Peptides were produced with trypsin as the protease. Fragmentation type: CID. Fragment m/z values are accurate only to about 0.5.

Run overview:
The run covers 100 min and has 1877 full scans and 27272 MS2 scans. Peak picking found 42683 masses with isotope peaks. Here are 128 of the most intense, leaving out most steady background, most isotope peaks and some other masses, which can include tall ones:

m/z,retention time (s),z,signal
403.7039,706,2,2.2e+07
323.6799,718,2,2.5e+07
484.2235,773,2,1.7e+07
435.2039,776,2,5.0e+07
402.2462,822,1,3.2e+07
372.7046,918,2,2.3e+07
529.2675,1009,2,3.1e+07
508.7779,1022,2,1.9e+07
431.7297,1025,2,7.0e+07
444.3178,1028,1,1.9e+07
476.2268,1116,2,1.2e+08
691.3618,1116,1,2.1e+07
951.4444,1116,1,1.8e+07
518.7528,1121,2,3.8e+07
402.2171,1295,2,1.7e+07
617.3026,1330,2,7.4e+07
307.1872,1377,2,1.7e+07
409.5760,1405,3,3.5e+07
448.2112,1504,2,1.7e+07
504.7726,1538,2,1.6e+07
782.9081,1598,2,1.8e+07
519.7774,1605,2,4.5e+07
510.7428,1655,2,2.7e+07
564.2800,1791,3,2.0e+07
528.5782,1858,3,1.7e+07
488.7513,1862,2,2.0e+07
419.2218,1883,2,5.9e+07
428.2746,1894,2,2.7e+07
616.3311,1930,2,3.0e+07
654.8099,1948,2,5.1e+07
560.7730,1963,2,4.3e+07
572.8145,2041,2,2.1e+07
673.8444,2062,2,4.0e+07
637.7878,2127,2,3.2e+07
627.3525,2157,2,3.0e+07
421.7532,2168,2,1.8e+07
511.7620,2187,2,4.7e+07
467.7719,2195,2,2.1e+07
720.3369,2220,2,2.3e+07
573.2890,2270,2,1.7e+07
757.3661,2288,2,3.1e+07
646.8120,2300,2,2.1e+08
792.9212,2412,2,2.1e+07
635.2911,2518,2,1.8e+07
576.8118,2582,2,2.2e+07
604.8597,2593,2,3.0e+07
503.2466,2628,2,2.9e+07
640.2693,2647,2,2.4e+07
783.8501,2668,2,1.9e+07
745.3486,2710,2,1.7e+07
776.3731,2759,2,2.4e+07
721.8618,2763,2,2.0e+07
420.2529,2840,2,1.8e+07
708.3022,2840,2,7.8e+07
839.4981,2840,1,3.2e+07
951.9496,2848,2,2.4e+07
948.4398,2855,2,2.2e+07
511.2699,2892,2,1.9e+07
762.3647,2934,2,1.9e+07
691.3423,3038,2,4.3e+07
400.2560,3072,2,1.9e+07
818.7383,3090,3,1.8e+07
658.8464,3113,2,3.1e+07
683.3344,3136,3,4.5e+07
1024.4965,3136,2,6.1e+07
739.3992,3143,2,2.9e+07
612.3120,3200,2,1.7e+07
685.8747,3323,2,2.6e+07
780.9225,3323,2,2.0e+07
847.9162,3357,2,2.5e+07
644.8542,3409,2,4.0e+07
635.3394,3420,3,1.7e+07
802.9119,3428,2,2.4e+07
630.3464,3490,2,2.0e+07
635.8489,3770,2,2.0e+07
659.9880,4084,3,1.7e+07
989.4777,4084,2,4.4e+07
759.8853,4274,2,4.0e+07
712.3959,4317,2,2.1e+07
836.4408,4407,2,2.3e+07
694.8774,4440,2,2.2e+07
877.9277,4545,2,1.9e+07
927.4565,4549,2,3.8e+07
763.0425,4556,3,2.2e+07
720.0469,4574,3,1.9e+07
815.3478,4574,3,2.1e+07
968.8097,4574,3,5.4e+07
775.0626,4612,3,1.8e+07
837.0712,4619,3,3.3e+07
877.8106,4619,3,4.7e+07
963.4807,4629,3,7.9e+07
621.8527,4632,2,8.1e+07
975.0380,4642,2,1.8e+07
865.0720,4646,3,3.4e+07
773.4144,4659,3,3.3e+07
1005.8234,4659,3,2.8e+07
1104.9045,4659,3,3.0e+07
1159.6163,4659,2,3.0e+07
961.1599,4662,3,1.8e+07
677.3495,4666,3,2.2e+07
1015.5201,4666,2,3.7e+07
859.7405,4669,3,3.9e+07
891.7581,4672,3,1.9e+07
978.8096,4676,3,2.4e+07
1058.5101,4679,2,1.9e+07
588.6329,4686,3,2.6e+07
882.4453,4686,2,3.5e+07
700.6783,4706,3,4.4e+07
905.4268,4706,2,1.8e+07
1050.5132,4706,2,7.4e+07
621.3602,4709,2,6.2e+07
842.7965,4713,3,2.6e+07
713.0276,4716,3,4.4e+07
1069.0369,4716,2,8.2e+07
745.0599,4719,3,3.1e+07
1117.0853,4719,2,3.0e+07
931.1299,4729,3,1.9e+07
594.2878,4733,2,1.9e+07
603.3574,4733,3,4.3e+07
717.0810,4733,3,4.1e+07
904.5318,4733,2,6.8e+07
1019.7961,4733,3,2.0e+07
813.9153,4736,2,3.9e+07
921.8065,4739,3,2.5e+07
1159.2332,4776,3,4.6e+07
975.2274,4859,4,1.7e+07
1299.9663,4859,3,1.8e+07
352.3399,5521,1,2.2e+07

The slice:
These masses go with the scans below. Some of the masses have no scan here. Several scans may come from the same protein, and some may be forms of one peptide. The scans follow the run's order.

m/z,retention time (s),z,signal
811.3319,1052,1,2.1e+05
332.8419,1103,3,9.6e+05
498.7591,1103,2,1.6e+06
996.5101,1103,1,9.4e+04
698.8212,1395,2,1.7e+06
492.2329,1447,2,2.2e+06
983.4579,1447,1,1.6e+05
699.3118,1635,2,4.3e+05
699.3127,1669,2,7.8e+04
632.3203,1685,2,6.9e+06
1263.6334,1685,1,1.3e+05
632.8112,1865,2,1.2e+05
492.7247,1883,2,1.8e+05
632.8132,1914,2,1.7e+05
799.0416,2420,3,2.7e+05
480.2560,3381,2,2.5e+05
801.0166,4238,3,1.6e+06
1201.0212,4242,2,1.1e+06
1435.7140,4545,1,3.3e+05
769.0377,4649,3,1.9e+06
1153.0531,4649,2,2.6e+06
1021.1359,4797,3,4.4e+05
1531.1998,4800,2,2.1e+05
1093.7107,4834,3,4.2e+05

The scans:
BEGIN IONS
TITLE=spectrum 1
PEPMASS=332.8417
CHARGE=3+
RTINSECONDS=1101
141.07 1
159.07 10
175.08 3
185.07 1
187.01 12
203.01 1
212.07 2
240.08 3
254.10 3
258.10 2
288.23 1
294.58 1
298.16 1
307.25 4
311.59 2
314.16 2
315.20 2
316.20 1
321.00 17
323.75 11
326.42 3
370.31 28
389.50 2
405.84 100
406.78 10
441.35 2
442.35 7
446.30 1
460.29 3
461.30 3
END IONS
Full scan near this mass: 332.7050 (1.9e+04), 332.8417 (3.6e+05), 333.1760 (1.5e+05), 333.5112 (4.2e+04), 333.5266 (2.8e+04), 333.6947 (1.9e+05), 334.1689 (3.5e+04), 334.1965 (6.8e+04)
Fragment annotation: 321.00 -> y5++ | 370.31 -> y6++ | 405.84 -> y7++ | 441.35 -> y8++ | 187.01 -> b2 | 258.10 -> b3 | 240.08 -> b3-H2O | 159.07 -> a2
Best hit: DAAVEHLNK - 98%
Source protein: Oligopeptide transport system substrate-binding protein (SAMN02745229_00303, A0A1M5QH46, Butyrivibrio fibrisolvens)

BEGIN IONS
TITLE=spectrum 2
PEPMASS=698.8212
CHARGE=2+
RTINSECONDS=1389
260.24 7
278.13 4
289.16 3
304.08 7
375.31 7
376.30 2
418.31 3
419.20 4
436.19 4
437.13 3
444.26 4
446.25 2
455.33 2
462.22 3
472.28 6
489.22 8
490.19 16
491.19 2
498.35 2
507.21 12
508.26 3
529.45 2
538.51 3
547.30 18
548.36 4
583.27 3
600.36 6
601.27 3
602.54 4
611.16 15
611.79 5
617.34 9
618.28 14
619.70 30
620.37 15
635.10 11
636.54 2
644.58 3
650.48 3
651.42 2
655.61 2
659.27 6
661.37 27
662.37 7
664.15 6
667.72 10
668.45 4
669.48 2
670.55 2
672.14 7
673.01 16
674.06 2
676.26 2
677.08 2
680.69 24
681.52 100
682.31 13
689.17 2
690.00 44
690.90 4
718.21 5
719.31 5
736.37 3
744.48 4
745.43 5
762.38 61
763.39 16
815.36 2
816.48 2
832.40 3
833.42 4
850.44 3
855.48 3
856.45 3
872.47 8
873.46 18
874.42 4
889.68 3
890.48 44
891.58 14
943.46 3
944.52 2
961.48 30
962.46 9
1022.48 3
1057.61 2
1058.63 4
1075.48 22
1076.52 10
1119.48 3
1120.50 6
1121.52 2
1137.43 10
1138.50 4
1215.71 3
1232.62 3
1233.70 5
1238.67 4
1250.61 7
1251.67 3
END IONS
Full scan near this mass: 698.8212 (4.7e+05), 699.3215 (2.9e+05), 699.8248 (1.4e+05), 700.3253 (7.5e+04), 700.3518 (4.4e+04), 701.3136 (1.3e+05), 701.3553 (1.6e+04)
Fragment annotation: 260.24 -> y2 | 375.31 -> y3 | 547.30 -> y5 | 661.37 -> y6 | 762.38 -> y7 | 890.48 -> y8 | 961.48 -> y9 | 1075.48 -> y10 | 1238.67 -> y11 | 619.70 -> y11++ | 436.19 -> b4 | 507.21 -> b5 | 736.37 -> b7 | 850.44 -> b8 | 1022.48 -> b10 | 1137.43 -> b11 | 1250.61 -> b12 | 745.43 -> y7-NH3 | 872.47 -> y8-H2O | 873.46 -> y8-NH3 | 943.46 -> y9-H2O | 304.08 -> b3-H2O | 419.20 -> b4-NH3 | 489.22 -> b5-H2O | 617.34 -> b6-H2O | 618.28 -> b6-NH3 | 719.31 -> b7-NH3 | 832.40 -> b8-H2O | 833.42 -> b8-NH3 | 1119.48 -> b11-H2O | 1120.50 -> b11-NH3 | 1232.62 -> b12-H2O | 490.19 -> b5-NH3 or y4 | 690.00 -> precursor-H2O++ | 376.30 -> y3 isotope | 508.26 -> b5 isotope | 548.36 -> y5 isotope | 662.37 -> y6 isotope | 763.39 -> y7 isotope | 874.42 -> y8-NH3 isotope | 891.58 -> y8 isotope | 962.46 -> y9 isotope | 1076.52 -> y10 isotope | 1121.52 -> b11-NH3 isotope | 1138.50 -> b11 isotope | 1251.67 -> b12 isotope
Best hit: GTYNAQTNGDDLK - 99%
Source protein: Oligopeptide transport system substrate-binding protein (SAMN02745229_00303, A0A1M5QH46, Butyrivibrio fibrisolvens)

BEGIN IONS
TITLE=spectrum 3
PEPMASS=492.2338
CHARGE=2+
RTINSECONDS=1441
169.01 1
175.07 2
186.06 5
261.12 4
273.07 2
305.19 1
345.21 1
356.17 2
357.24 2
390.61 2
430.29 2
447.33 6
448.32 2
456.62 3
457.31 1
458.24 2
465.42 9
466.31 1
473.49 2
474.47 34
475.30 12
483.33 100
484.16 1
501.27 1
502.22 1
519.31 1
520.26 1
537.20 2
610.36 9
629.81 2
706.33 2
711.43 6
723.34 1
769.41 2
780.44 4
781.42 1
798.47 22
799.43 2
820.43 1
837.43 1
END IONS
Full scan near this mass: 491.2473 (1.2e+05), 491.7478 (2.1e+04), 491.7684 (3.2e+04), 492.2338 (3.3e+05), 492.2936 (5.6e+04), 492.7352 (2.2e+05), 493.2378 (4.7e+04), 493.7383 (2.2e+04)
Fragment annotation: 261.12 -> y2 | 447.33 -> y3 | 610.36 -> y4 | 711.43 -> y5 | 798.47 -> y6 | 456.62 -> y7++ | 186.06 -> b2 | 780.44 -> y6-H2O | 390.61 -> y6-H2O++ | 483.33 -> precursor-H2O++ | 448.32 -> y3 isotope | 799.43 -> y6 isotope
Best hit: ANSTYWNK - 99%
Source protein: Oligopeptide transport system substrate-binding protein (SAMN02745229_00303, A0A1M5QH46, Butyrivibrio fibrisolvens)

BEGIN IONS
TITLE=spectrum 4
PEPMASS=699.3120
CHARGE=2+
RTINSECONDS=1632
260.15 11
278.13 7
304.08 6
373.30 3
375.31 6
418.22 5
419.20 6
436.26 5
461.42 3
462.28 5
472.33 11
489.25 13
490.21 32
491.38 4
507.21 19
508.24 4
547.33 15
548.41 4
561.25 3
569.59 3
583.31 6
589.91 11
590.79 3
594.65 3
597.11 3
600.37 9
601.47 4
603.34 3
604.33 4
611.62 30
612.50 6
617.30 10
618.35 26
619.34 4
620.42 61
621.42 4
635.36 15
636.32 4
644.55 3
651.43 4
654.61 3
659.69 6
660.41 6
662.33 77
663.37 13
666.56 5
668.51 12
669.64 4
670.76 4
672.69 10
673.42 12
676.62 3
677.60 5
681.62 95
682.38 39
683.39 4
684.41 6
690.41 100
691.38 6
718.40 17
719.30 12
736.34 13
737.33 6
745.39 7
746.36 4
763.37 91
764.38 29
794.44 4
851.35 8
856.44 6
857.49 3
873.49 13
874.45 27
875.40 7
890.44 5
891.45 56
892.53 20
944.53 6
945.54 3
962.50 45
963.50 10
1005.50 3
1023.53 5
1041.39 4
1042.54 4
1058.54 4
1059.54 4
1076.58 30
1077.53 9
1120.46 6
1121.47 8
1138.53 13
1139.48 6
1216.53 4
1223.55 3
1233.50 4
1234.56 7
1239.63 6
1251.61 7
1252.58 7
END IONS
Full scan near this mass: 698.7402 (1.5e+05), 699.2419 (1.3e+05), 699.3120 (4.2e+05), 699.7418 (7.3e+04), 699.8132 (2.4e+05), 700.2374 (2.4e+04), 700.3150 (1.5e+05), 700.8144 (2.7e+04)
Against scan 2, this peptide measures about 0.98 Da heavier. The peaks in common include scan 2's b4, b5, b7, y2, y3 and y5.
Fragment annotation: 260.15 -> y2 | 375.31 -> y3 | 547.33 -> y5 | 662.33 -> y6 | 763.37 -> y7 | 891.45 -> y8 | 962.50 -> y9 | 1076.58 -> y10 | 1239.63 -> y11 | 620.42 -> y11++ | 436.26 -> b4 | 507.21 -> b5 | 635.36 -> b6 | 736.34 -> b7 | 851.35 -> b8 | 1023.53 -> b10 | 1138.53 -> b11 | 1251.61 -> b12 | 472.33 -> y4-H2O | 745.39 -> y7-H2O | 873.49 -> y8-H2O | 874.45 -> y8-NH3 | 944.53 -> y9-H2O | 1058.54 -> y10-H2O | 1059.54 -> y10-NH3 | 304.08 -> b3-H2O | 418.22 -> b4-H2O | 419.20 -> b4-NH3 | 489.25 -> b5-H2O | 617.30 -> b6-H2O | 618.35 -> b6-NH3 | 718.40 -> b7-H2O | 890.44 -> b9-H2O | 1005.50 -> b10-H2O | 1120.46 -> b11-H2O | 1121.47 -> b11-NH3 | 1233.50 -> b12-H2O | 1234.56 -> b12-NH3 | 1223.55 -> a12 | 490.21 -> y4 or b5-NH3 | 690.41 -> precursor-H2O++ | 508.24 -> b5 isotope | 548.41 -> y5 isotope | 619.34 -> b6-NH3 isotope | 636.32 -> b6 isotope | 663.37 -> y6 isotope | 737.33 -> b7 isotope | 764.38 -> y7 isotope | 875.40 -> y8-NH3 isotope | 892.53 -> y8 isotope | 963.50 -> y9 isotope | 1077.53 -> y10 isotope | 1139.48 -> b11 isotope | 1252.58 -> b12 isotope
Best hit: GTYNAQTN(deam)GDDLK - 99%
Source protein: Oligopeptide transport system substrate-binding protein (SAMN02745229_00303, A0A1M5QH46, Butyrivibrio fibrisolvens)

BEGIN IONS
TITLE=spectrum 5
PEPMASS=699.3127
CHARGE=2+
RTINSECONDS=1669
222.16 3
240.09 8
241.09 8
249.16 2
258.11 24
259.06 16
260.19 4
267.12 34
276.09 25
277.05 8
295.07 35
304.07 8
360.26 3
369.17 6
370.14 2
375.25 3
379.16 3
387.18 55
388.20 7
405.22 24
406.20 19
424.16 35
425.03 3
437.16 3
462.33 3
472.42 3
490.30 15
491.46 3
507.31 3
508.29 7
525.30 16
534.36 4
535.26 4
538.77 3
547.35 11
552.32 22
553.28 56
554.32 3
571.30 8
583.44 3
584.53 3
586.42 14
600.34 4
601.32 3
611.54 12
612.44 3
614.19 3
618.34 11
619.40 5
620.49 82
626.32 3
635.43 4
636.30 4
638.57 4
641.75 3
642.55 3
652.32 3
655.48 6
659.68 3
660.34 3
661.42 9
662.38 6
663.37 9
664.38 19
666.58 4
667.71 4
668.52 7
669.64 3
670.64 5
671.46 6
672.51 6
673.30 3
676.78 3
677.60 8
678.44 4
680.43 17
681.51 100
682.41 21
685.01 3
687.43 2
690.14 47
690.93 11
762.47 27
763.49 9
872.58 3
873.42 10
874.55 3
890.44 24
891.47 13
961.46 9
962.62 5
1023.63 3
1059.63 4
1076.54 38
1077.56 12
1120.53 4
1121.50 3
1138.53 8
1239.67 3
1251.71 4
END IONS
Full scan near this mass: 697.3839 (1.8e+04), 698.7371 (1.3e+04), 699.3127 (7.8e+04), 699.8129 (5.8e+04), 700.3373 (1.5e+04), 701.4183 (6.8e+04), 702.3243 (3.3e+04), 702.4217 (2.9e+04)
Same precursor as scan 4. A modification may sit on another residue here, which would move the fragments between the two sites. The peaks in common include scan 4's b10, b11, b12, y3, y5, y10, y11 and y11++.
Fragment annotation: 375.25 -> y3 | 490.30 -> y4 | 547.35 -> y5 | 661.42 -> y6 | 762.47 -> y7 | 961.46 -> y9 | 1076.54 -> y10 | 1239.67 -> y11 | 620.49 -> y11++ | 437.16 -> b4 | 508.29 -> b5 | 636.30 -> b6 | 1023.63 -> b10 | 1138.53 -> b11 | 1251.71 -> b12 | 873.42 -> y8-NH3 | 611.54 -> y11-H2O++ | 304.07 -> b3-H2O | 618.34 -> b6-H2O | 1120.53 -> b11-H2O | 890.44 -> y8 or b9-H2O | 690.14 -> precursor-H2O++ | 491.46 -> y4 isotope | 763.49 -> y7 isotope | 874.55 -> y8-NH3 isotope | 962.62 -> y9 isotope | 1077.56 -> y10 isotope
Best hit: GTYN(deam)AQTNGDDLK - 99%
Source protein: Oligopeptide transport system substrate-binding protein (SAMN02745229_00303, A0A1M5QH46, Butyrivibrio fibrisolvens)

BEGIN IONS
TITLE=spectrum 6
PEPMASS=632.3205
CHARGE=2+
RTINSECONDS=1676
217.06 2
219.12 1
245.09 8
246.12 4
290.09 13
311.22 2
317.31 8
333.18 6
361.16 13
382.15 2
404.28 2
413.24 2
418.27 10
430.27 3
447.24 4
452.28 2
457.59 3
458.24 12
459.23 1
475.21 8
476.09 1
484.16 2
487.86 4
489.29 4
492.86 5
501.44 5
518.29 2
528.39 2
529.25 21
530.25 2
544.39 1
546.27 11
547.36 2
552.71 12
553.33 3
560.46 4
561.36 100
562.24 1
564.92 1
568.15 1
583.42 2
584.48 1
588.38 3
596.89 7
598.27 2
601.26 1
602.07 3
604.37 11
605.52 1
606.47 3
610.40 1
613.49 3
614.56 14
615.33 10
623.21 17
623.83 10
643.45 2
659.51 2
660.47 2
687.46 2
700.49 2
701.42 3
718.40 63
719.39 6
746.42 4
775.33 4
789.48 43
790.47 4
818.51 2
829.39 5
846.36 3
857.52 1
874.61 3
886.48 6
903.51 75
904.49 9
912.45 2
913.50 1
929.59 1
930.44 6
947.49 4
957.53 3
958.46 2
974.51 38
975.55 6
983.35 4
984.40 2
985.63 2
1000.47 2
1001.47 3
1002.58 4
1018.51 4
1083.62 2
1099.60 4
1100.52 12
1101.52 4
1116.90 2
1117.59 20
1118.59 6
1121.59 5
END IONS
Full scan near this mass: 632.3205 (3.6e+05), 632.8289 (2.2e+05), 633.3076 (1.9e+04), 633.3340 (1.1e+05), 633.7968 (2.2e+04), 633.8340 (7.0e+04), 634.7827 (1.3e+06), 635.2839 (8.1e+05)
Fragment annotation: 317.31 -> y3 | 418.27 -> y4 | 489.29 -> y5 | 604.37 -> y6 | 718.40 -> y7 | 789.48 -> y8 | 903.51 -> y9 | 452.28 -> y9++ | 974.51 -> y10 | 1121.59 -> y11 | 561.36 -> y11++ | 290.09 -> b3 | 361.16 -> b4 | 475.21 -> b5 | 546.27 -> b6 | 775.33 -> b8 | 846.36 -> b9 | 947.49 -> b10 | 1018.51 -> b11 | 1117.59 -> b12 | 701.42 -> y7-NH3 | 886.48 -> y9-NH3 | 957.53 -> y10-NH3 | 458.24 -> b5-NH3 | 529.25 -> b6-NH3 | 829.39 -> b9-NH3 | 930.44 -> b10-NH3 | 1000.47 -> b11-H2O | 1001.47 -> b11-NH3 | 1099.60 -> b12-H2O | 1100.52 -> b12-NH3 | 333.18 -> a4 | 447.24 -> a5 | 518.29 -> a6 | 623.21 -> precursor-H2O++ | 459.23 -> b5-NH3 isotope | 476.09 -> b5 isotope | 530.25 -> b6-NH3 isotope | 547.36 -> b6 isotope | 605.52 -> y6 isotope | 719.39 -> y7 isotope | 790.47 -> y8 isotope | 904.49 -> y9 isotope | 958.46 -> y10-NH3 isotope | 975.55 -> y10 isotope | 1101.52 -> b12-NH3 isotope | 1118.59 -> b12 isotope
Best hit: AAFANANDATAVK - 99%
Source protein: Oligopeptide transport system substrate-binding protein (SAMN02745229_00303, A0A1M5QH46, Butyrivibrio fibrisolvens)

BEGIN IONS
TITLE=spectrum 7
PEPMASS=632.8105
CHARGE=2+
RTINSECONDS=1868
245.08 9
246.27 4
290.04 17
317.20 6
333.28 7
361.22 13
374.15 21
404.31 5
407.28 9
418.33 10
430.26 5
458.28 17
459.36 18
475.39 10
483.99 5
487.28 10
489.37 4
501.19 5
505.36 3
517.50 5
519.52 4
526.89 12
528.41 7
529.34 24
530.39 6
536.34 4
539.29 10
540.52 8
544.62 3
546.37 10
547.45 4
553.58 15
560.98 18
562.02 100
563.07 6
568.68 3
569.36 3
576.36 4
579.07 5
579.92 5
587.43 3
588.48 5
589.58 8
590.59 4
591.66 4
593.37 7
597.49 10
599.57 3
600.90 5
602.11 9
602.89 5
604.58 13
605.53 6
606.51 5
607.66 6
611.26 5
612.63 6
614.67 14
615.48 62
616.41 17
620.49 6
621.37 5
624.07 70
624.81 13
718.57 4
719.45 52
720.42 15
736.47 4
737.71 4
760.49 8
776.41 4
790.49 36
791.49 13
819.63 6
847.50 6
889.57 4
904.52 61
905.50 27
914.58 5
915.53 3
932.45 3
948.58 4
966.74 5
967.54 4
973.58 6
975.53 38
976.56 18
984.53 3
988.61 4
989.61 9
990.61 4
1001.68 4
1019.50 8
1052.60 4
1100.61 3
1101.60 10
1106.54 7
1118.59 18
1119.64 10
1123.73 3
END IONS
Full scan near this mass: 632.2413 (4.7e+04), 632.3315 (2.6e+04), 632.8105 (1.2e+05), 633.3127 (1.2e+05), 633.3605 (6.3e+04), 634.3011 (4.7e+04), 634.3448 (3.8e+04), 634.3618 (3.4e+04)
Compared with scan 6, this peptide measures about 0.98 Da heavier. The peaks in common include that scan's b4, b5, b6, y3, y4 and y5.
Fragment annotation: 246.27 -> y2 | 317.20 -> y3 | 418.33 -> y4 | 489.37 -> y5 | 719.45 -> y7 | 790.49 -> y8 | 904.52 -> y9 | 975.53 -> y10 | 562.02 -> y11++ | 597.49 -> y12++ | 361.22 -> b4 | 475.39 -> b5 | 546.37 -> b6 | 776.41 -> b8 | 847.50 -> b9 | 948.58 -> b10 | 1019.50 -> b11 | 1118.59 -> b12 | 587.43 -> y6-NH3 | 458.28 -> b5-NH3 | 528.41 -> b6-H2O | 529.34 -> b6-NH3 | 1100.61 -> b12-H2O | 1101.60 -> b12-NH3 | 333.28 -> a4 | 624.07 -> precursor-H2O++ | 530.39 -> b6-NH3 isotope | 547.45 -> b6 isotope | 720.42 -> y7 isotope | 791.49 -> y8 isotope | 905.50 -> y9 isotope | 976.56 -> y10 isotope | 1119.64 -> b12 isotope
Best hit: AAFANAN(deam)DATAVK - 98%
Source protein: Oligopeptide transport system substrate-binding protein (SAMN02745229_00303, A0A1M5QH46, Butyrivibrio fibrisolvens)

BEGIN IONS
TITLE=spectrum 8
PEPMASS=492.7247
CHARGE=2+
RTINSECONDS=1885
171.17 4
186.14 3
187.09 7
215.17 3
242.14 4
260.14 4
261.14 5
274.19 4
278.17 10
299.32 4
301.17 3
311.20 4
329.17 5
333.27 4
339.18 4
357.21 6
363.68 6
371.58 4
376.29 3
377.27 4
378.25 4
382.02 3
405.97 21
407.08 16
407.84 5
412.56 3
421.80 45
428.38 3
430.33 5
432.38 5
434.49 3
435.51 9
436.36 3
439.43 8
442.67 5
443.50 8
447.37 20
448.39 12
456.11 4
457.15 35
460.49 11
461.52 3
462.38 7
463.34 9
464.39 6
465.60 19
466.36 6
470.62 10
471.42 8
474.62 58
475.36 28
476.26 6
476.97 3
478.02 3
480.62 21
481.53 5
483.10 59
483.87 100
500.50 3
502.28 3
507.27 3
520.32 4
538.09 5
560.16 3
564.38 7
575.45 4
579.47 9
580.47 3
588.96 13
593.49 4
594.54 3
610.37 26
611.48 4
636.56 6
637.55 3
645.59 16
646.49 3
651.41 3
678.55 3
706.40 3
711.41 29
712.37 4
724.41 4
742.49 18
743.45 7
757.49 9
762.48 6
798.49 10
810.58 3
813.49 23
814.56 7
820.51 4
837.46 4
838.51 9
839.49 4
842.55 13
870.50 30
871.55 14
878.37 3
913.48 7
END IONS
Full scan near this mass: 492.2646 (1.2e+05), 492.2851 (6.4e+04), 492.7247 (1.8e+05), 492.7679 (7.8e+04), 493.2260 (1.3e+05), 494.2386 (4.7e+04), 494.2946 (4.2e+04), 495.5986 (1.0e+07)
Against scan 3, the neutral mass is about 0.98 Da heavier. The peaks in common include scan 3's y2, y3, y4, y5 and y6.
Fragment annotation: 261.14 -> y2 | 447.37 -> y3 | 610.37 -> y4 | 711.41 -> y5 | 798.49 -> y6 | 913.48 -> y7 | 457.15 -> y7++ | 187.09 -> b2 | 274.19 -> b3 | 724.41 -> b6 | 838.51 -> b7 | 357.21 -> b4-H2O | 520.32 -> b5-H2O | 706.40 -> b6-H2O | 483.87 -> precursor-H2O++ | 611.48 -> y4 isotope | 712.37 -> y5 isotope | 839.49 -> b7 isotope
Best hit: AN(deam)STYWNK - 99%
Source protein: Oligopeptide transport system substrate-binding protein (SAMN02745229_00303, A0A1M5QH46, Butyrivibrio fibrisolvens)

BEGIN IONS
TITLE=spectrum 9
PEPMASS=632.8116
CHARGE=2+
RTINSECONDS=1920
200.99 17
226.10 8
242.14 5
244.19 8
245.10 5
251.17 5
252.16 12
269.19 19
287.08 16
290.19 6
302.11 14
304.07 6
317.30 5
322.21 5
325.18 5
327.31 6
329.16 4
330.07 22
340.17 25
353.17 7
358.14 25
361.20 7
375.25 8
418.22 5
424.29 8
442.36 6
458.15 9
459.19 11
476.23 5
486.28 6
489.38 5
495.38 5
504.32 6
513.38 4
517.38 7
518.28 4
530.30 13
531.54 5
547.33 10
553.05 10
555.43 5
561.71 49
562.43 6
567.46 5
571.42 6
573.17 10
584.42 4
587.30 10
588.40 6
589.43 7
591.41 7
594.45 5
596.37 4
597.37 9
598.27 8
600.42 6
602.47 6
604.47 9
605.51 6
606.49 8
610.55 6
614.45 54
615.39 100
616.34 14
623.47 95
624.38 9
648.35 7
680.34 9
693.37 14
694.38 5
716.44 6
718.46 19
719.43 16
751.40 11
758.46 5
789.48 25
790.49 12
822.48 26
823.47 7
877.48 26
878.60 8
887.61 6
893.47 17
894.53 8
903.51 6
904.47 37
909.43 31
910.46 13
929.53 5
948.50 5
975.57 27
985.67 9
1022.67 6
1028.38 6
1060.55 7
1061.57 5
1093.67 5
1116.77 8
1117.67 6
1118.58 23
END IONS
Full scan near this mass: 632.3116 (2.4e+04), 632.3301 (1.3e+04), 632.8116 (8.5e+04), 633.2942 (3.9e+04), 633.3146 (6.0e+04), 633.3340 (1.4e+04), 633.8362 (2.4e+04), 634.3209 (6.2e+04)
The same precursor as scan 7. A modification may sit on another residue here, which would move the fragments between the two sites. Recurring here: scan 7's b10, b12, y3, y5, y9, y10, y11++ and y12++.
Fragment annotation: 317.30 -> y3 | 489.38 -> y5 | 604.47 -> y6 | 718.46 -> y7 | 789.48 -> y8 | 904.47 -> y9 | 975.57 -> y10 | 561.71 -> y11++ | 597.37 -> y12++ | 290.19 -> b3 | 361.20 -> b4 | 476.23 -> b5 | 547.33 -> b6 | 948.50 -> b10 | 1118.58 -> b12 | 459.19 -> b5-NH3 | 530.30 -> b6-NH3 | 758.46 -> b8-H2O | 623.47 -> precursor-H2O++ | 790.49 -> y8 isotope
Best hit: AAFAN(deam)ANDATAVK - 98%
Source protein: Oligopeptide transport system substrate-binding protein (SAMN02745229_00303, A0A1M5QH46, Butyrivibrio fibrisolvens)

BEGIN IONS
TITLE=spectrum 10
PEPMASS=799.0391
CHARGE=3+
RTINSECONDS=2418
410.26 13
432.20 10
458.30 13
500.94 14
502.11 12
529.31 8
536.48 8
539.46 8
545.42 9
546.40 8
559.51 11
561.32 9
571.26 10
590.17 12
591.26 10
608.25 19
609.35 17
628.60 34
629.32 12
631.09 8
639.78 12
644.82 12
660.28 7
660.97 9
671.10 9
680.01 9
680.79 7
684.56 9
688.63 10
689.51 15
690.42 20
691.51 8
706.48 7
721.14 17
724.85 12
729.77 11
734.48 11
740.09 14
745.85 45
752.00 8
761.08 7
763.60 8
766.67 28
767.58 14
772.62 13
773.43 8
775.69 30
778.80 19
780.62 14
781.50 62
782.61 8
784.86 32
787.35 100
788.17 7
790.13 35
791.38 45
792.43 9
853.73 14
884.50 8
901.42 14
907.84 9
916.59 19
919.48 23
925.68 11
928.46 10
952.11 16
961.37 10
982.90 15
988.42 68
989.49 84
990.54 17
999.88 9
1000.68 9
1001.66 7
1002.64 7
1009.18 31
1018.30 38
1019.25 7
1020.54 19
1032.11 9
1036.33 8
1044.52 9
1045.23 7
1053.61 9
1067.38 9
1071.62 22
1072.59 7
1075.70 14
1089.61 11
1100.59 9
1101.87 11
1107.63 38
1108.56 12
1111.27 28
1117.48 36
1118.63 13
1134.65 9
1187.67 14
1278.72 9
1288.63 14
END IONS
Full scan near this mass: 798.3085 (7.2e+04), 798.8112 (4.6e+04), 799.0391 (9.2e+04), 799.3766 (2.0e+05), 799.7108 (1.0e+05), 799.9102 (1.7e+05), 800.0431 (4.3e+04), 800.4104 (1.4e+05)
Fragment annotation: 432.20 -> y4 | 561.32 -> y5 | 690.42 -> y6 | 791.38 -> y7 | 919.48 -> y8 | 1020.54 -> y9 | 1107.63 -> y10 | 1278.72 -> y11 | 639.78 -> y11++ | 689.51 -> y12++ | 724.85 -> y13++ | 925.68 -> y17++ | 1018.30 -> y19++ | 1053.61 -> y20++ | 660.28 -> b7 | 1117.48 -> b12 | 559.51 -> b12++ | 1288.63 -> b13 | 644.82 -> b13++ | 688.63 -> b14++ | 853.73 -> b17++ | 1075.70 -> b21++ | 1111.27 -> b22++ | 631.09 -> y11-H2O++ | 458.30 -> b5-NH3 | 529.31 -> b6-NH3 | 775.69 -> y14++ or y22+++ | 691.51 -> y6 isotope | 792.43 -> y7 isotope | 1108.56 -> y10 isotope | 1118.63 -> b12 isotope
Best hit: AAFANANDATAVK(carb)STQTEEDAAR - 90%
Source protein: Oligopeptide transport system substrate-binding protein (SAMN02745229_00303, A0A1M5QH46, Butyrivibrio fibrisolvens)

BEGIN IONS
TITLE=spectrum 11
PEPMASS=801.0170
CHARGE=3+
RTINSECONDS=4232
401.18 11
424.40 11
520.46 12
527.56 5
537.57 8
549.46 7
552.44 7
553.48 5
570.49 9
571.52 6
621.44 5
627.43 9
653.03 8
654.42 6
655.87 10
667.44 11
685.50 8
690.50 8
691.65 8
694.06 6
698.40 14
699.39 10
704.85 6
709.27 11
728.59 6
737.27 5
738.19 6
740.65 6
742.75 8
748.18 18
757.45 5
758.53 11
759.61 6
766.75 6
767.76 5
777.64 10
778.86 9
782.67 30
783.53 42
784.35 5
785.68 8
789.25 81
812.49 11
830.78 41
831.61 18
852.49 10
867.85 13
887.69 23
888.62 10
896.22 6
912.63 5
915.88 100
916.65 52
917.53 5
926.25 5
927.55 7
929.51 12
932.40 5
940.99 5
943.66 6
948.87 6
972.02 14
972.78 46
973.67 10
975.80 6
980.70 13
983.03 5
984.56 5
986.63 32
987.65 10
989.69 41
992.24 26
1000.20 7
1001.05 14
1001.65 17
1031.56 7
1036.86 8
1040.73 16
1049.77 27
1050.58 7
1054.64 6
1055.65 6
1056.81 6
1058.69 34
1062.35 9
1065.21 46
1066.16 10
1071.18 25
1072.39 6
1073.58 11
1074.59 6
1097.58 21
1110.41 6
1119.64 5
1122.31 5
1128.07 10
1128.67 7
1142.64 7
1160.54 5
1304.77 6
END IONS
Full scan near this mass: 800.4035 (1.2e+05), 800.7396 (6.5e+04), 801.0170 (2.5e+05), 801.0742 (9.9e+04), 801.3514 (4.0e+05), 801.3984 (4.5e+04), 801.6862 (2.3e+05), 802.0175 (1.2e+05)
Fragment annotation: 424.40 -> y3 | 667.44 -> y5 | 782.67 -> y6 | 929.51 -> y7 | 986.63 -> y8 | 1073.58 -> y9 | 1160.54 -> y10 | 1304.77 -> y12 | 653.03 -> y12++ | 738.19 -> y14++ | 852.49 -> y16++ | 1001.05 -> y19++ | 1058.69 -> y20++ | 401.18 -> b3 | 627.43 -> b5 | 698.40 -> b6 | 812.49 -> b7 | 927.55 -> b8 | 984.56 -> b9 | 1097.58 -> b10 | 867.85 -> b17++ | 989.69 -> b19++ | 1071.18 -> b20++ | 1128.07 -> b21++ | 655.87 -> b13-H2O++ | 980.70 -> b19-H2O++ | 987.65 -> y8 isotope | 1074.59 -> y9 isotope
Best hit: VWDPEANDGLGSSSGFDGWYNK - 99%
Source protein: Oligopeptide transport system substrate-binding protein (SAMN02745229_00303, A0A1M5QH46, Butyrivibrio fibrisolvens)

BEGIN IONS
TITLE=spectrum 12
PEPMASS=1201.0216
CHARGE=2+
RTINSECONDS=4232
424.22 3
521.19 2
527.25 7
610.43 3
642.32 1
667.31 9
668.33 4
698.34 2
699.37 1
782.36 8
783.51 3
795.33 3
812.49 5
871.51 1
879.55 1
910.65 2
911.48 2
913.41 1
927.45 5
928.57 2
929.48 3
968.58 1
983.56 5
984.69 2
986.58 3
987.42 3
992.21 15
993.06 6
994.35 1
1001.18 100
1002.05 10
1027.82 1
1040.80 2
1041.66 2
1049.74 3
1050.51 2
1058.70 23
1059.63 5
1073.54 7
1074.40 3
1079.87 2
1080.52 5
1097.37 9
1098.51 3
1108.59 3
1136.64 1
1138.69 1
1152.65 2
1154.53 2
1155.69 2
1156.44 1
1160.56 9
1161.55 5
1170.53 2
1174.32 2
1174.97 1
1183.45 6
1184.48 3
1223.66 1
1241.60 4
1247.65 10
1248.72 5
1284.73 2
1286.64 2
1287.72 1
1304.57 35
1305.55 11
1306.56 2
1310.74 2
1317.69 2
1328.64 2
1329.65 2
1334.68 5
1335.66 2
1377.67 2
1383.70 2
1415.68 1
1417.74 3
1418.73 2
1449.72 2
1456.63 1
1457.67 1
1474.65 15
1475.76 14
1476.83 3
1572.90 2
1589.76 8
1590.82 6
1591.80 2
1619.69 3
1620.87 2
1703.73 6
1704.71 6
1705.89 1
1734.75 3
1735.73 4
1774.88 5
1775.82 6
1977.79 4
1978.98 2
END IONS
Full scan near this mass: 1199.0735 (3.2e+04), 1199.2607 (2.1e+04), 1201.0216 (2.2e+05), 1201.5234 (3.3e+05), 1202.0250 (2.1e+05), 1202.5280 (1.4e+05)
The same neutral mass as scan 11, in a different charge state and at about the same time. Shared peaks include scan 11's y6, y7, y8, y9, y10, y12, y19++ and y20++.
Fragment annotation: 424.22 -> y3 | 610.43 -> y4 | 667.31 -> y5 | 782.36 -> y6 | 929.48 -> y7 | 986.58 -> y8 | 1073.54 -> y9 | 1160.56 -> y10 | 1247.65 -> y11 | 1304.57 -> y12 | 1417.74 -> y13 | 1474.65 -> y14 | 1589.76 -> y15 | 1703.73 -> y16 | 1001.18 -> y19++ | 1058.70 -> y20++ | 698.34 -> b6 | 812.49 -> b7 | 927.45 -> b8 | 1097.37 -> b10 | 1154.53 -> b11 | 1241.60 -> b12 | 1328.64 -> b13 | 1619.69 -> b16 | 1734.75 -> b17 | 1977.79 -> b19 | 992.21 -> y19-H2O++ | 1080.52 -> b10-NH3 | 668.33 -> y5 isotope | 699.37 -> b6 isotope | 783.51 -> y6 isotope | 928.57 -> b8 isotope | 1074.40 -> y9 isotope | 1098.51 -> b10 isotope | 1161.55 -> y10 isotope | 1248.72 -> y11 isotope | 1305.55 -> y12 isotope | 1329.65 -> b13 isotope | 1418.73 -> y13 isotope | 1475.76 -> y14 isotope | 1590.82 -> y15 isotope | 1620.87 -> b16 isotope | 1704.71 -> y16 isotope | 1735.73 -> b17 isotope | 1978.98 -> b19 isotope
Best hit: VWDPEANDGLGSSSGFDGWYNK - 99%
Source protein: Oligopeptide transport system substrate-binding protein (SAMN02745229_00303, A0A1M5QH46, Butyrivibrio fibrisolvens)

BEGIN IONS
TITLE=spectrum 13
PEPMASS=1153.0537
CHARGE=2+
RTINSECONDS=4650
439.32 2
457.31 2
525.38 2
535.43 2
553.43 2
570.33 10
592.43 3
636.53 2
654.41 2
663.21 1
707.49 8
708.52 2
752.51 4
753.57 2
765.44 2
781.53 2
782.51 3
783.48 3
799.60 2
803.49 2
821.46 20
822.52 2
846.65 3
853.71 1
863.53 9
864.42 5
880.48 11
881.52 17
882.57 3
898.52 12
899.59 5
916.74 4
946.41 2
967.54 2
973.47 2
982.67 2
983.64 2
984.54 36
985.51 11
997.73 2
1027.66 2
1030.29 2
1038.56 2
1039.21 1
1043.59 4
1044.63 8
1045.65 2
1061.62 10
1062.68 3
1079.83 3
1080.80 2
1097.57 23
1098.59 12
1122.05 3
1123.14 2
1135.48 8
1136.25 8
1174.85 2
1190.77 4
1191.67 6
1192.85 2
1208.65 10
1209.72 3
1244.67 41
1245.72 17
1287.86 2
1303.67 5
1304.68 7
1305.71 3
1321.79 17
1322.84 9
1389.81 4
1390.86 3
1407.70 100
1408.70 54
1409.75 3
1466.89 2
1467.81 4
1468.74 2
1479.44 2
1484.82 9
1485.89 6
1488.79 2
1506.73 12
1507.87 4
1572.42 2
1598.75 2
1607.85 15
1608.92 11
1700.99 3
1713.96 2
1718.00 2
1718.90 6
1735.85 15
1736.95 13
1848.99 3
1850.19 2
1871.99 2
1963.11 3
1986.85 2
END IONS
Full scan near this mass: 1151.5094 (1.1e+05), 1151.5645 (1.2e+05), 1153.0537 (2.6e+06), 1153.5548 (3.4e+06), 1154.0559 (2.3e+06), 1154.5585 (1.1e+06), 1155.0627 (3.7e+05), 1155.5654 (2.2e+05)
Fragment annotation: 592.43 -> y6 | 707.49 -> y7 | 821.46 -> y8 | 984.54 -> y9 | 1097.57 -> y10 | 1244.67 -> y11 | 1407.70 -> y12 | 1506.73 -> y13 | 1607.85 -> y14 | 1735.85 -> y15 | 1848.99 -> y16 | 1963.11 -> y17 | 457.31 -> b4 | 570.33 -> b5 | 799.60 -> b7 | 898.52 -> b8 | 1061.62 -> b9 | 1208.65 -> b10 | 1321.79 -> b11 | 1484.82 -> b12 | 1713.96 -> b14 | 1871.99 -> b16 | 1389.81 -> y12-H2O | 1488.79 -> y13-H2O | 1718.00 -> y15-H2O | 1718.90 -> y15-NH3 | 439.32 -> b4-H2O | 553.43 -> b5-NH3 | 782.51 -> b7-NH3 | 880.48 -> b8-H2O | 881.52 -> b8-NH3 | 1043.59 -> b9-H2O | 1044.63 -> b9-NH3 | 1190.77 -> b10-H2O | 1191.67 -> b10-NH3 | 1303.67 -> b11-H2O | 1304.68 -> b11-NH3 | 1466.89 -> b12-H2O | 1467.81 -> b12-NH3 | 708.52 -> y7 isotope | 822.52 -> y8 isotope | 882.57 -> b8-NH3 isotope | 899.59 -> b8 isotope | 985.51 -> y9 isotope | 1045.65 -> b9-NH3 isotope | 1062.68 -> b9 isotope | 1098.59 -> y10 isotope | 1192.85 -> b10-NH3 isotope | 1209.72 -> b10 isotope | 1245.72 -> y11 isotope | 1305.71 -> b11-NH3 isotope | 1322.84 -> b11 isotope | 1390.86 -> y12-H2O isotope | 1408.70 -> y12 isotope | 1468.74 -> b12-NH3 isotope | 1485.89 -> b12 isotope | 1507.87 -> y13 isotope | 1608.92 -> y14 isotope | 1736.95 -> y15 isotope | 1850.19 -> y16 isotope
Best hit: DNINIQTVYFLYNDGTDATK - 99%
Source protein: Oligopeptide transport system substrate-binding protein (SAMN02745229_00303, A0A1M5QH46, Butyrivibrio fibrisolvens)

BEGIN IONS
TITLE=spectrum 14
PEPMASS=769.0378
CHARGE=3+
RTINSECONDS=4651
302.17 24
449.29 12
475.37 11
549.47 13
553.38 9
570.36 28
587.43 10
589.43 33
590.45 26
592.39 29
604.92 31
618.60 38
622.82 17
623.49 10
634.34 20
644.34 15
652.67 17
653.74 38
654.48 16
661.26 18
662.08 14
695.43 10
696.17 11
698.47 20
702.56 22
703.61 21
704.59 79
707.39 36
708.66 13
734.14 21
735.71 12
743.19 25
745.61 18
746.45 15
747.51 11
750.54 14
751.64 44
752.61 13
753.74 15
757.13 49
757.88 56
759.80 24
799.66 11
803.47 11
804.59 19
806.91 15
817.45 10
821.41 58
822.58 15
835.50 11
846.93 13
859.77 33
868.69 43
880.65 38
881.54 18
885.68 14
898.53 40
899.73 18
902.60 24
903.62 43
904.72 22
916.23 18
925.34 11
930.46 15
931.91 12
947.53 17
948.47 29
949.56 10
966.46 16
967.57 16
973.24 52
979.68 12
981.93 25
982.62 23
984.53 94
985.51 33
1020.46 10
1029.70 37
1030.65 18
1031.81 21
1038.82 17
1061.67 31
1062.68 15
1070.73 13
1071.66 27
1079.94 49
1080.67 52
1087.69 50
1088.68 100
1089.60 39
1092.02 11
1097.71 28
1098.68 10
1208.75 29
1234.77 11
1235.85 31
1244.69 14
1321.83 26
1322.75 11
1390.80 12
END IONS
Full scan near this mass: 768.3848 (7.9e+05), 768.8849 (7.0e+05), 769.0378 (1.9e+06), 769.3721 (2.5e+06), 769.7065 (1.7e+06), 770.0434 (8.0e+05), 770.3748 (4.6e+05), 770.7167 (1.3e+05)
Same neutral mass as scan 13, in a different charge state and at about the same time. Shared peaks include that scan's b10, b11, y6, y7, y8, y9, y10 and y11.
Fragment annotation: 592.39 -> y6 | 707.39 -> y7 | 821.41 -> y8 | 984.53 -> y9 | 1097.71 -> y10 | 549.47 -> y10++ | 1244.69 -> y11 | 622.82 -> y11++ | 704.59 -> y12++ | 804.59 -> y14++ | 868.69 -> y15++ | 925.34 -> y16++ | 1038.82 -> y18++ | 570.36 -> b5 | 698.47 -> b6 | 898.53 -> b8 | 1061.67 -> b9 | 1208.75 -> b10 | 604.92 -> b10++ | 1321.83 -> b11 | 743.19 -> b12++ | 1029.70 -> b18++ | 1079.94 -> b19++ | 966.46 -> y9-H2O | 822.58 -> y8 isotope | 899.73 -> b8 isotope | 985.51 -> y9 isotope | 1062.68 -> b9 isotope | 1098.68 -> y10 isotope | 1322.75 -> b11 isotope
Best hit: DNINIQTVYFLYNDGTDATK - 99%
Source protein: Oligopeptide transport system substrate-binding protein (SAMN02745229_00303, A0A1M5QH46, Butyrivibrio fibrisolvens)

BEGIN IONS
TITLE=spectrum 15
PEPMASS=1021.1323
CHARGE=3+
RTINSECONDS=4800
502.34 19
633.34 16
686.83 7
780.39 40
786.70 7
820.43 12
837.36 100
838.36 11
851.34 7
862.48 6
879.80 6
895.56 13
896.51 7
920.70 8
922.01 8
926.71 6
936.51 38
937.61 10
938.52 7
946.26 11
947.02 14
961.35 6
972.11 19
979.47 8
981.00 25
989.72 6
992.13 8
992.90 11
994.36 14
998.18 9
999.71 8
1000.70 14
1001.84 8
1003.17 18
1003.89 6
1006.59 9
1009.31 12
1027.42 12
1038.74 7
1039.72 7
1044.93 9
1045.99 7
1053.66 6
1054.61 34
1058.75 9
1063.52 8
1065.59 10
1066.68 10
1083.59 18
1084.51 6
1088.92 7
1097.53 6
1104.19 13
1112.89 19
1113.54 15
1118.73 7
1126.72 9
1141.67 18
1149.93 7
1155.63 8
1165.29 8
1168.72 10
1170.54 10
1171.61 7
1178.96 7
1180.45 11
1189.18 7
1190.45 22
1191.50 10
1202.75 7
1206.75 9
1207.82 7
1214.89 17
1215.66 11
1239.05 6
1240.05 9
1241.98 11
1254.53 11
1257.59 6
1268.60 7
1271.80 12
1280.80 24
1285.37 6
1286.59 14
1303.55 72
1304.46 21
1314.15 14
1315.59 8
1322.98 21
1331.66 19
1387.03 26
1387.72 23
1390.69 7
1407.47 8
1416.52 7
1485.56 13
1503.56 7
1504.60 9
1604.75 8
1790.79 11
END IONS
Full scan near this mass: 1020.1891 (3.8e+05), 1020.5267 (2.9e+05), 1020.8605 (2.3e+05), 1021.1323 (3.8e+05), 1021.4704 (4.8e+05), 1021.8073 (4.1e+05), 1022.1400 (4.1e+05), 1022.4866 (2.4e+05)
Fragment annotation: 502.34 -> y4 | 633.34 -> y5 | 780.39 -> y6 | 837.36 -> y7 | 936.51 -> y8 | 1083.59 -> y9 | 1170.54 -> y10 | 1053.66 -> y19++ | 1331.66 -> y23++ | 1027.42 -> b9 | 1190.45 -> b10 | 1303.55 -> b11 | 1390.69 -> b12 | 1503.56 -> b13 | 1604.75 -> b14 | 1790.79 -> b16 | 1063.52 -> b19++ | 1112.89 -> b20++ | 1141.67 -> b21++ | 1280.80 -> b23++ | 1387.03 -> b25++ | 820.43 -> y7-NH3 | 1065.59 -> y9-H2O | 1286.59 -> b11-NH3 | 851.34 -> b15-H2O++ | 981.00 -> b18-H2O++ | 1054.61 -> b19-H2O++ | 1104.19 -> b20-H2O++ | 1271.80 -> b23-H2O++ or y11 | 838.36 -> y7 isotope | 937.61 -> y8 isotope | 1084.51 -> y9 isotope | 1171.61 -> y10 isotope | 1191.50 -> b10 isotope | 1304.46 -> b11 isotope
Best hit: NDGLYDDYAYISLTDATSFVGFMNVNR - 99%
Source protein: Oligopeptide transport system substrate-binding protein (SAMN02745229_00303, A0A1M5QH46, Butyrivibrio fibrisolvens)

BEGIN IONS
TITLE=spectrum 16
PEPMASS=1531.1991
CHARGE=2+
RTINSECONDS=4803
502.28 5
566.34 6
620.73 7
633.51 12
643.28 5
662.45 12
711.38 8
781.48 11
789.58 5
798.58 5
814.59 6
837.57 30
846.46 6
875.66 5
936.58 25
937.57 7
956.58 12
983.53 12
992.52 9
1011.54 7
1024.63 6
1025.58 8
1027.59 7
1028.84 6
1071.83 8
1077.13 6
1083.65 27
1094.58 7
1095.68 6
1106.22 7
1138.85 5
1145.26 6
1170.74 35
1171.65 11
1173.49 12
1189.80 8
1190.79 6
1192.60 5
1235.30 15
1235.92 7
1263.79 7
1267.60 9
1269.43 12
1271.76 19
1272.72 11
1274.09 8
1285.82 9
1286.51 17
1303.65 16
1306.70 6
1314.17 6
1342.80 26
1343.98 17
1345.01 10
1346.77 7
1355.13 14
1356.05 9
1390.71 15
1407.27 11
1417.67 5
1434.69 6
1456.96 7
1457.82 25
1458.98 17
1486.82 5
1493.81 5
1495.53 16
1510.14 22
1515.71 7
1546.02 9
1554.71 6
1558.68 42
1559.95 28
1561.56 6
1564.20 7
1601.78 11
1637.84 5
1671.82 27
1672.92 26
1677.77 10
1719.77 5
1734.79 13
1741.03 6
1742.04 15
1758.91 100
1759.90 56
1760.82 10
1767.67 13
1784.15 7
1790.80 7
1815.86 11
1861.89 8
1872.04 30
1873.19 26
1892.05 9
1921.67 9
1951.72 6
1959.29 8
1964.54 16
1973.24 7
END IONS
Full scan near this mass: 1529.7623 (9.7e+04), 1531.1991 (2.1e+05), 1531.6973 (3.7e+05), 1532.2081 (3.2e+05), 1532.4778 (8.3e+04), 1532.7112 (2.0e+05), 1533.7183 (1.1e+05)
Same neutral mass as scan 15, at another charge and at about the same time. Shared peaks include scan 15's b12, b16, y4, y5, y7, y8, y9 and y10.
Fragment annotation: 502.28 -> y4 | 633.51 -> y5 | 837.57 -> y7 | 936.58 -> y8 | 1083.65 -> y9 | 1170.74 -> y10 | 1271.76 -> y11 | 1342.80 -> y12 | 1457.82 -> y13 | 1558.68 -> y14 | 1671.82 -> y15 | 1758.91 -> y16 | 1872.04 -> y17 | 1192.60 -> y21++ | 956.58 -> b8 | 1027.59 -> b9 | 1303.65 -> b11 | 1390.71 -> b12 | 1719.77 -> b15 | 1790.80 -> b16 | 1892.05 -> b17 | 1741.03 -> y16-H2O | 1173.49 -> b10-NH3 | 1286.51 -> b11-NH3 | 1486.82 -> b13-NH3 | 937.57 -> y8 isotope | 1171.65 -> y10 isotope | 1272.72 -> y11 isotope | 1343.98 -> y12 isotope | 1458.98 -> y13 isotope | 1672.92 -> y15 isotope | 1759.90 -> y16 isotope | 1873.19 -> y17 isotope
Best hit: NDGLYDDYAYISLTDATSFVGFMNVNR - 99%
Source protein: Oligopeptide transport system substrate-binding protein (SAMN02745229_00303, A0A1M5QH46, Butyrivibrio fibrisolvens)

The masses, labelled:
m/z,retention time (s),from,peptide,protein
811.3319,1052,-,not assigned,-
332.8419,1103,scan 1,DAAVEHLNK,Oligopeptide transport system substrate-binding protein (A0A1M5QH46)
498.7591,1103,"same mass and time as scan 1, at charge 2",DAAVEHLNK,Oligopeptide transport system substrate-binding protein (A0A1M5QH46)
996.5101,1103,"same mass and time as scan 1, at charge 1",DAAVEHLNK,Oligopeptide transport system substrate-binding protein (A0A1M5QH46)
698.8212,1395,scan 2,GTYNAQTNGDDLK,Oligopeptide transport system substrate-binding protein (A0A1M5QH46)
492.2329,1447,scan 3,ANSTYWNK,Oligopeptide transport system substrate-binding protein (A0A1M5QH46)
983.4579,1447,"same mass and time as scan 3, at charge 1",ANSTYWNK,Oligopeptide transport system substrate-binding protein (A0A1M5QH46)
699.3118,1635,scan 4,GTYNAQTN(deam)GDDLK,Oligopeptide transport system substrate-binding protein (A0A1M5QH46)
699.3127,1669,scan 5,GTYN(deam)AQTNGDDLK,Oligopeptide transport system substrate-binding protein (A0A1M5QH46)
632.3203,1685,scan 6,AAFANANDATAVK,Oligopeptide transport system substrate-binding protein (A0A1M5QH46)
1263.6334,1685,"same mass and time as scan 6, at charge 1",AAFANANDATAVK,Oligopeptide transport system substrate-binding protein (A0A1M5QH46)
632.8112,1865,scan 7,AAFANAN(deam)DATAVK,Oligopeptide transport system substrate-binding protein (A0A1M5QH46)
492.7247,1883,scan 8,AN(deam)STYWNK,Oligopeptide transport system substrate-binding protein (A0A1M5QH46)
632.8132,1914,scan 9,AAFAN(deam)ANDATAVK,Oligopeptide transport system substrate-binding protein (A0A1M5QH46)
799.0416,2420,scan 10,AAFANANDATAVK(carb)STQTEEDAAR,Oligopeptide transport system substrate-binding protein (A0A1M5QH46)
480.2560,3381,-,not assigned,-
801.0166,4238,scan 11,VWDPEANDGLGSSSGFDGWYNK,Oligopeptide transport system substrate-binding protein (A0A1M5QH46)
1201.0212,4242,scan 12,VWDPEANDGLGSSSGFDGWYNK,Oligopeptide transport system substrate-binding protein (A0A1M5QH46)
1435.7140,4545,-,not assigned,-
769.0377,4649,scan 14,DNINIQTVYFLYNDGTDATK,Oligopeptide transport system substrate-binding protein (A0A1M5QH46)
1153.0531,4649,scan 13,DNINIQTVYFLYNDGTDATK,Oligopeptide transport system substrate-binding protein (A0A1M5QH46)
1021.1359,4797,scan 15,NDGLYDDYAYISLTDATSFVGFMNVNR,Oligopeptide transport system substrate-binding protein (A0A1M5QH46)
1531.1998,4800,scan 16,NDGLYDDYAYISLTDATSFVGFMNVNR,Oligopeptide transport system substrate-binding protein (A0A1M5QH46)
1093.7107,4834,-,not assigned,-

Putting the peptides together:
- Scans 1, 2, 3, 4, 5, 6, 7, 8, 9, 10, 11, 12, 13, 14, 15 and 16: 8 peptides of Oligopeptide transport system substrate-binding protein (SAMN02745229_00303, A0A1M5QH46, Butyrivibrio fibrisolvens). These scans cover residues 410-437, 462-511, 532-544 and 598-628 of its 743 residues.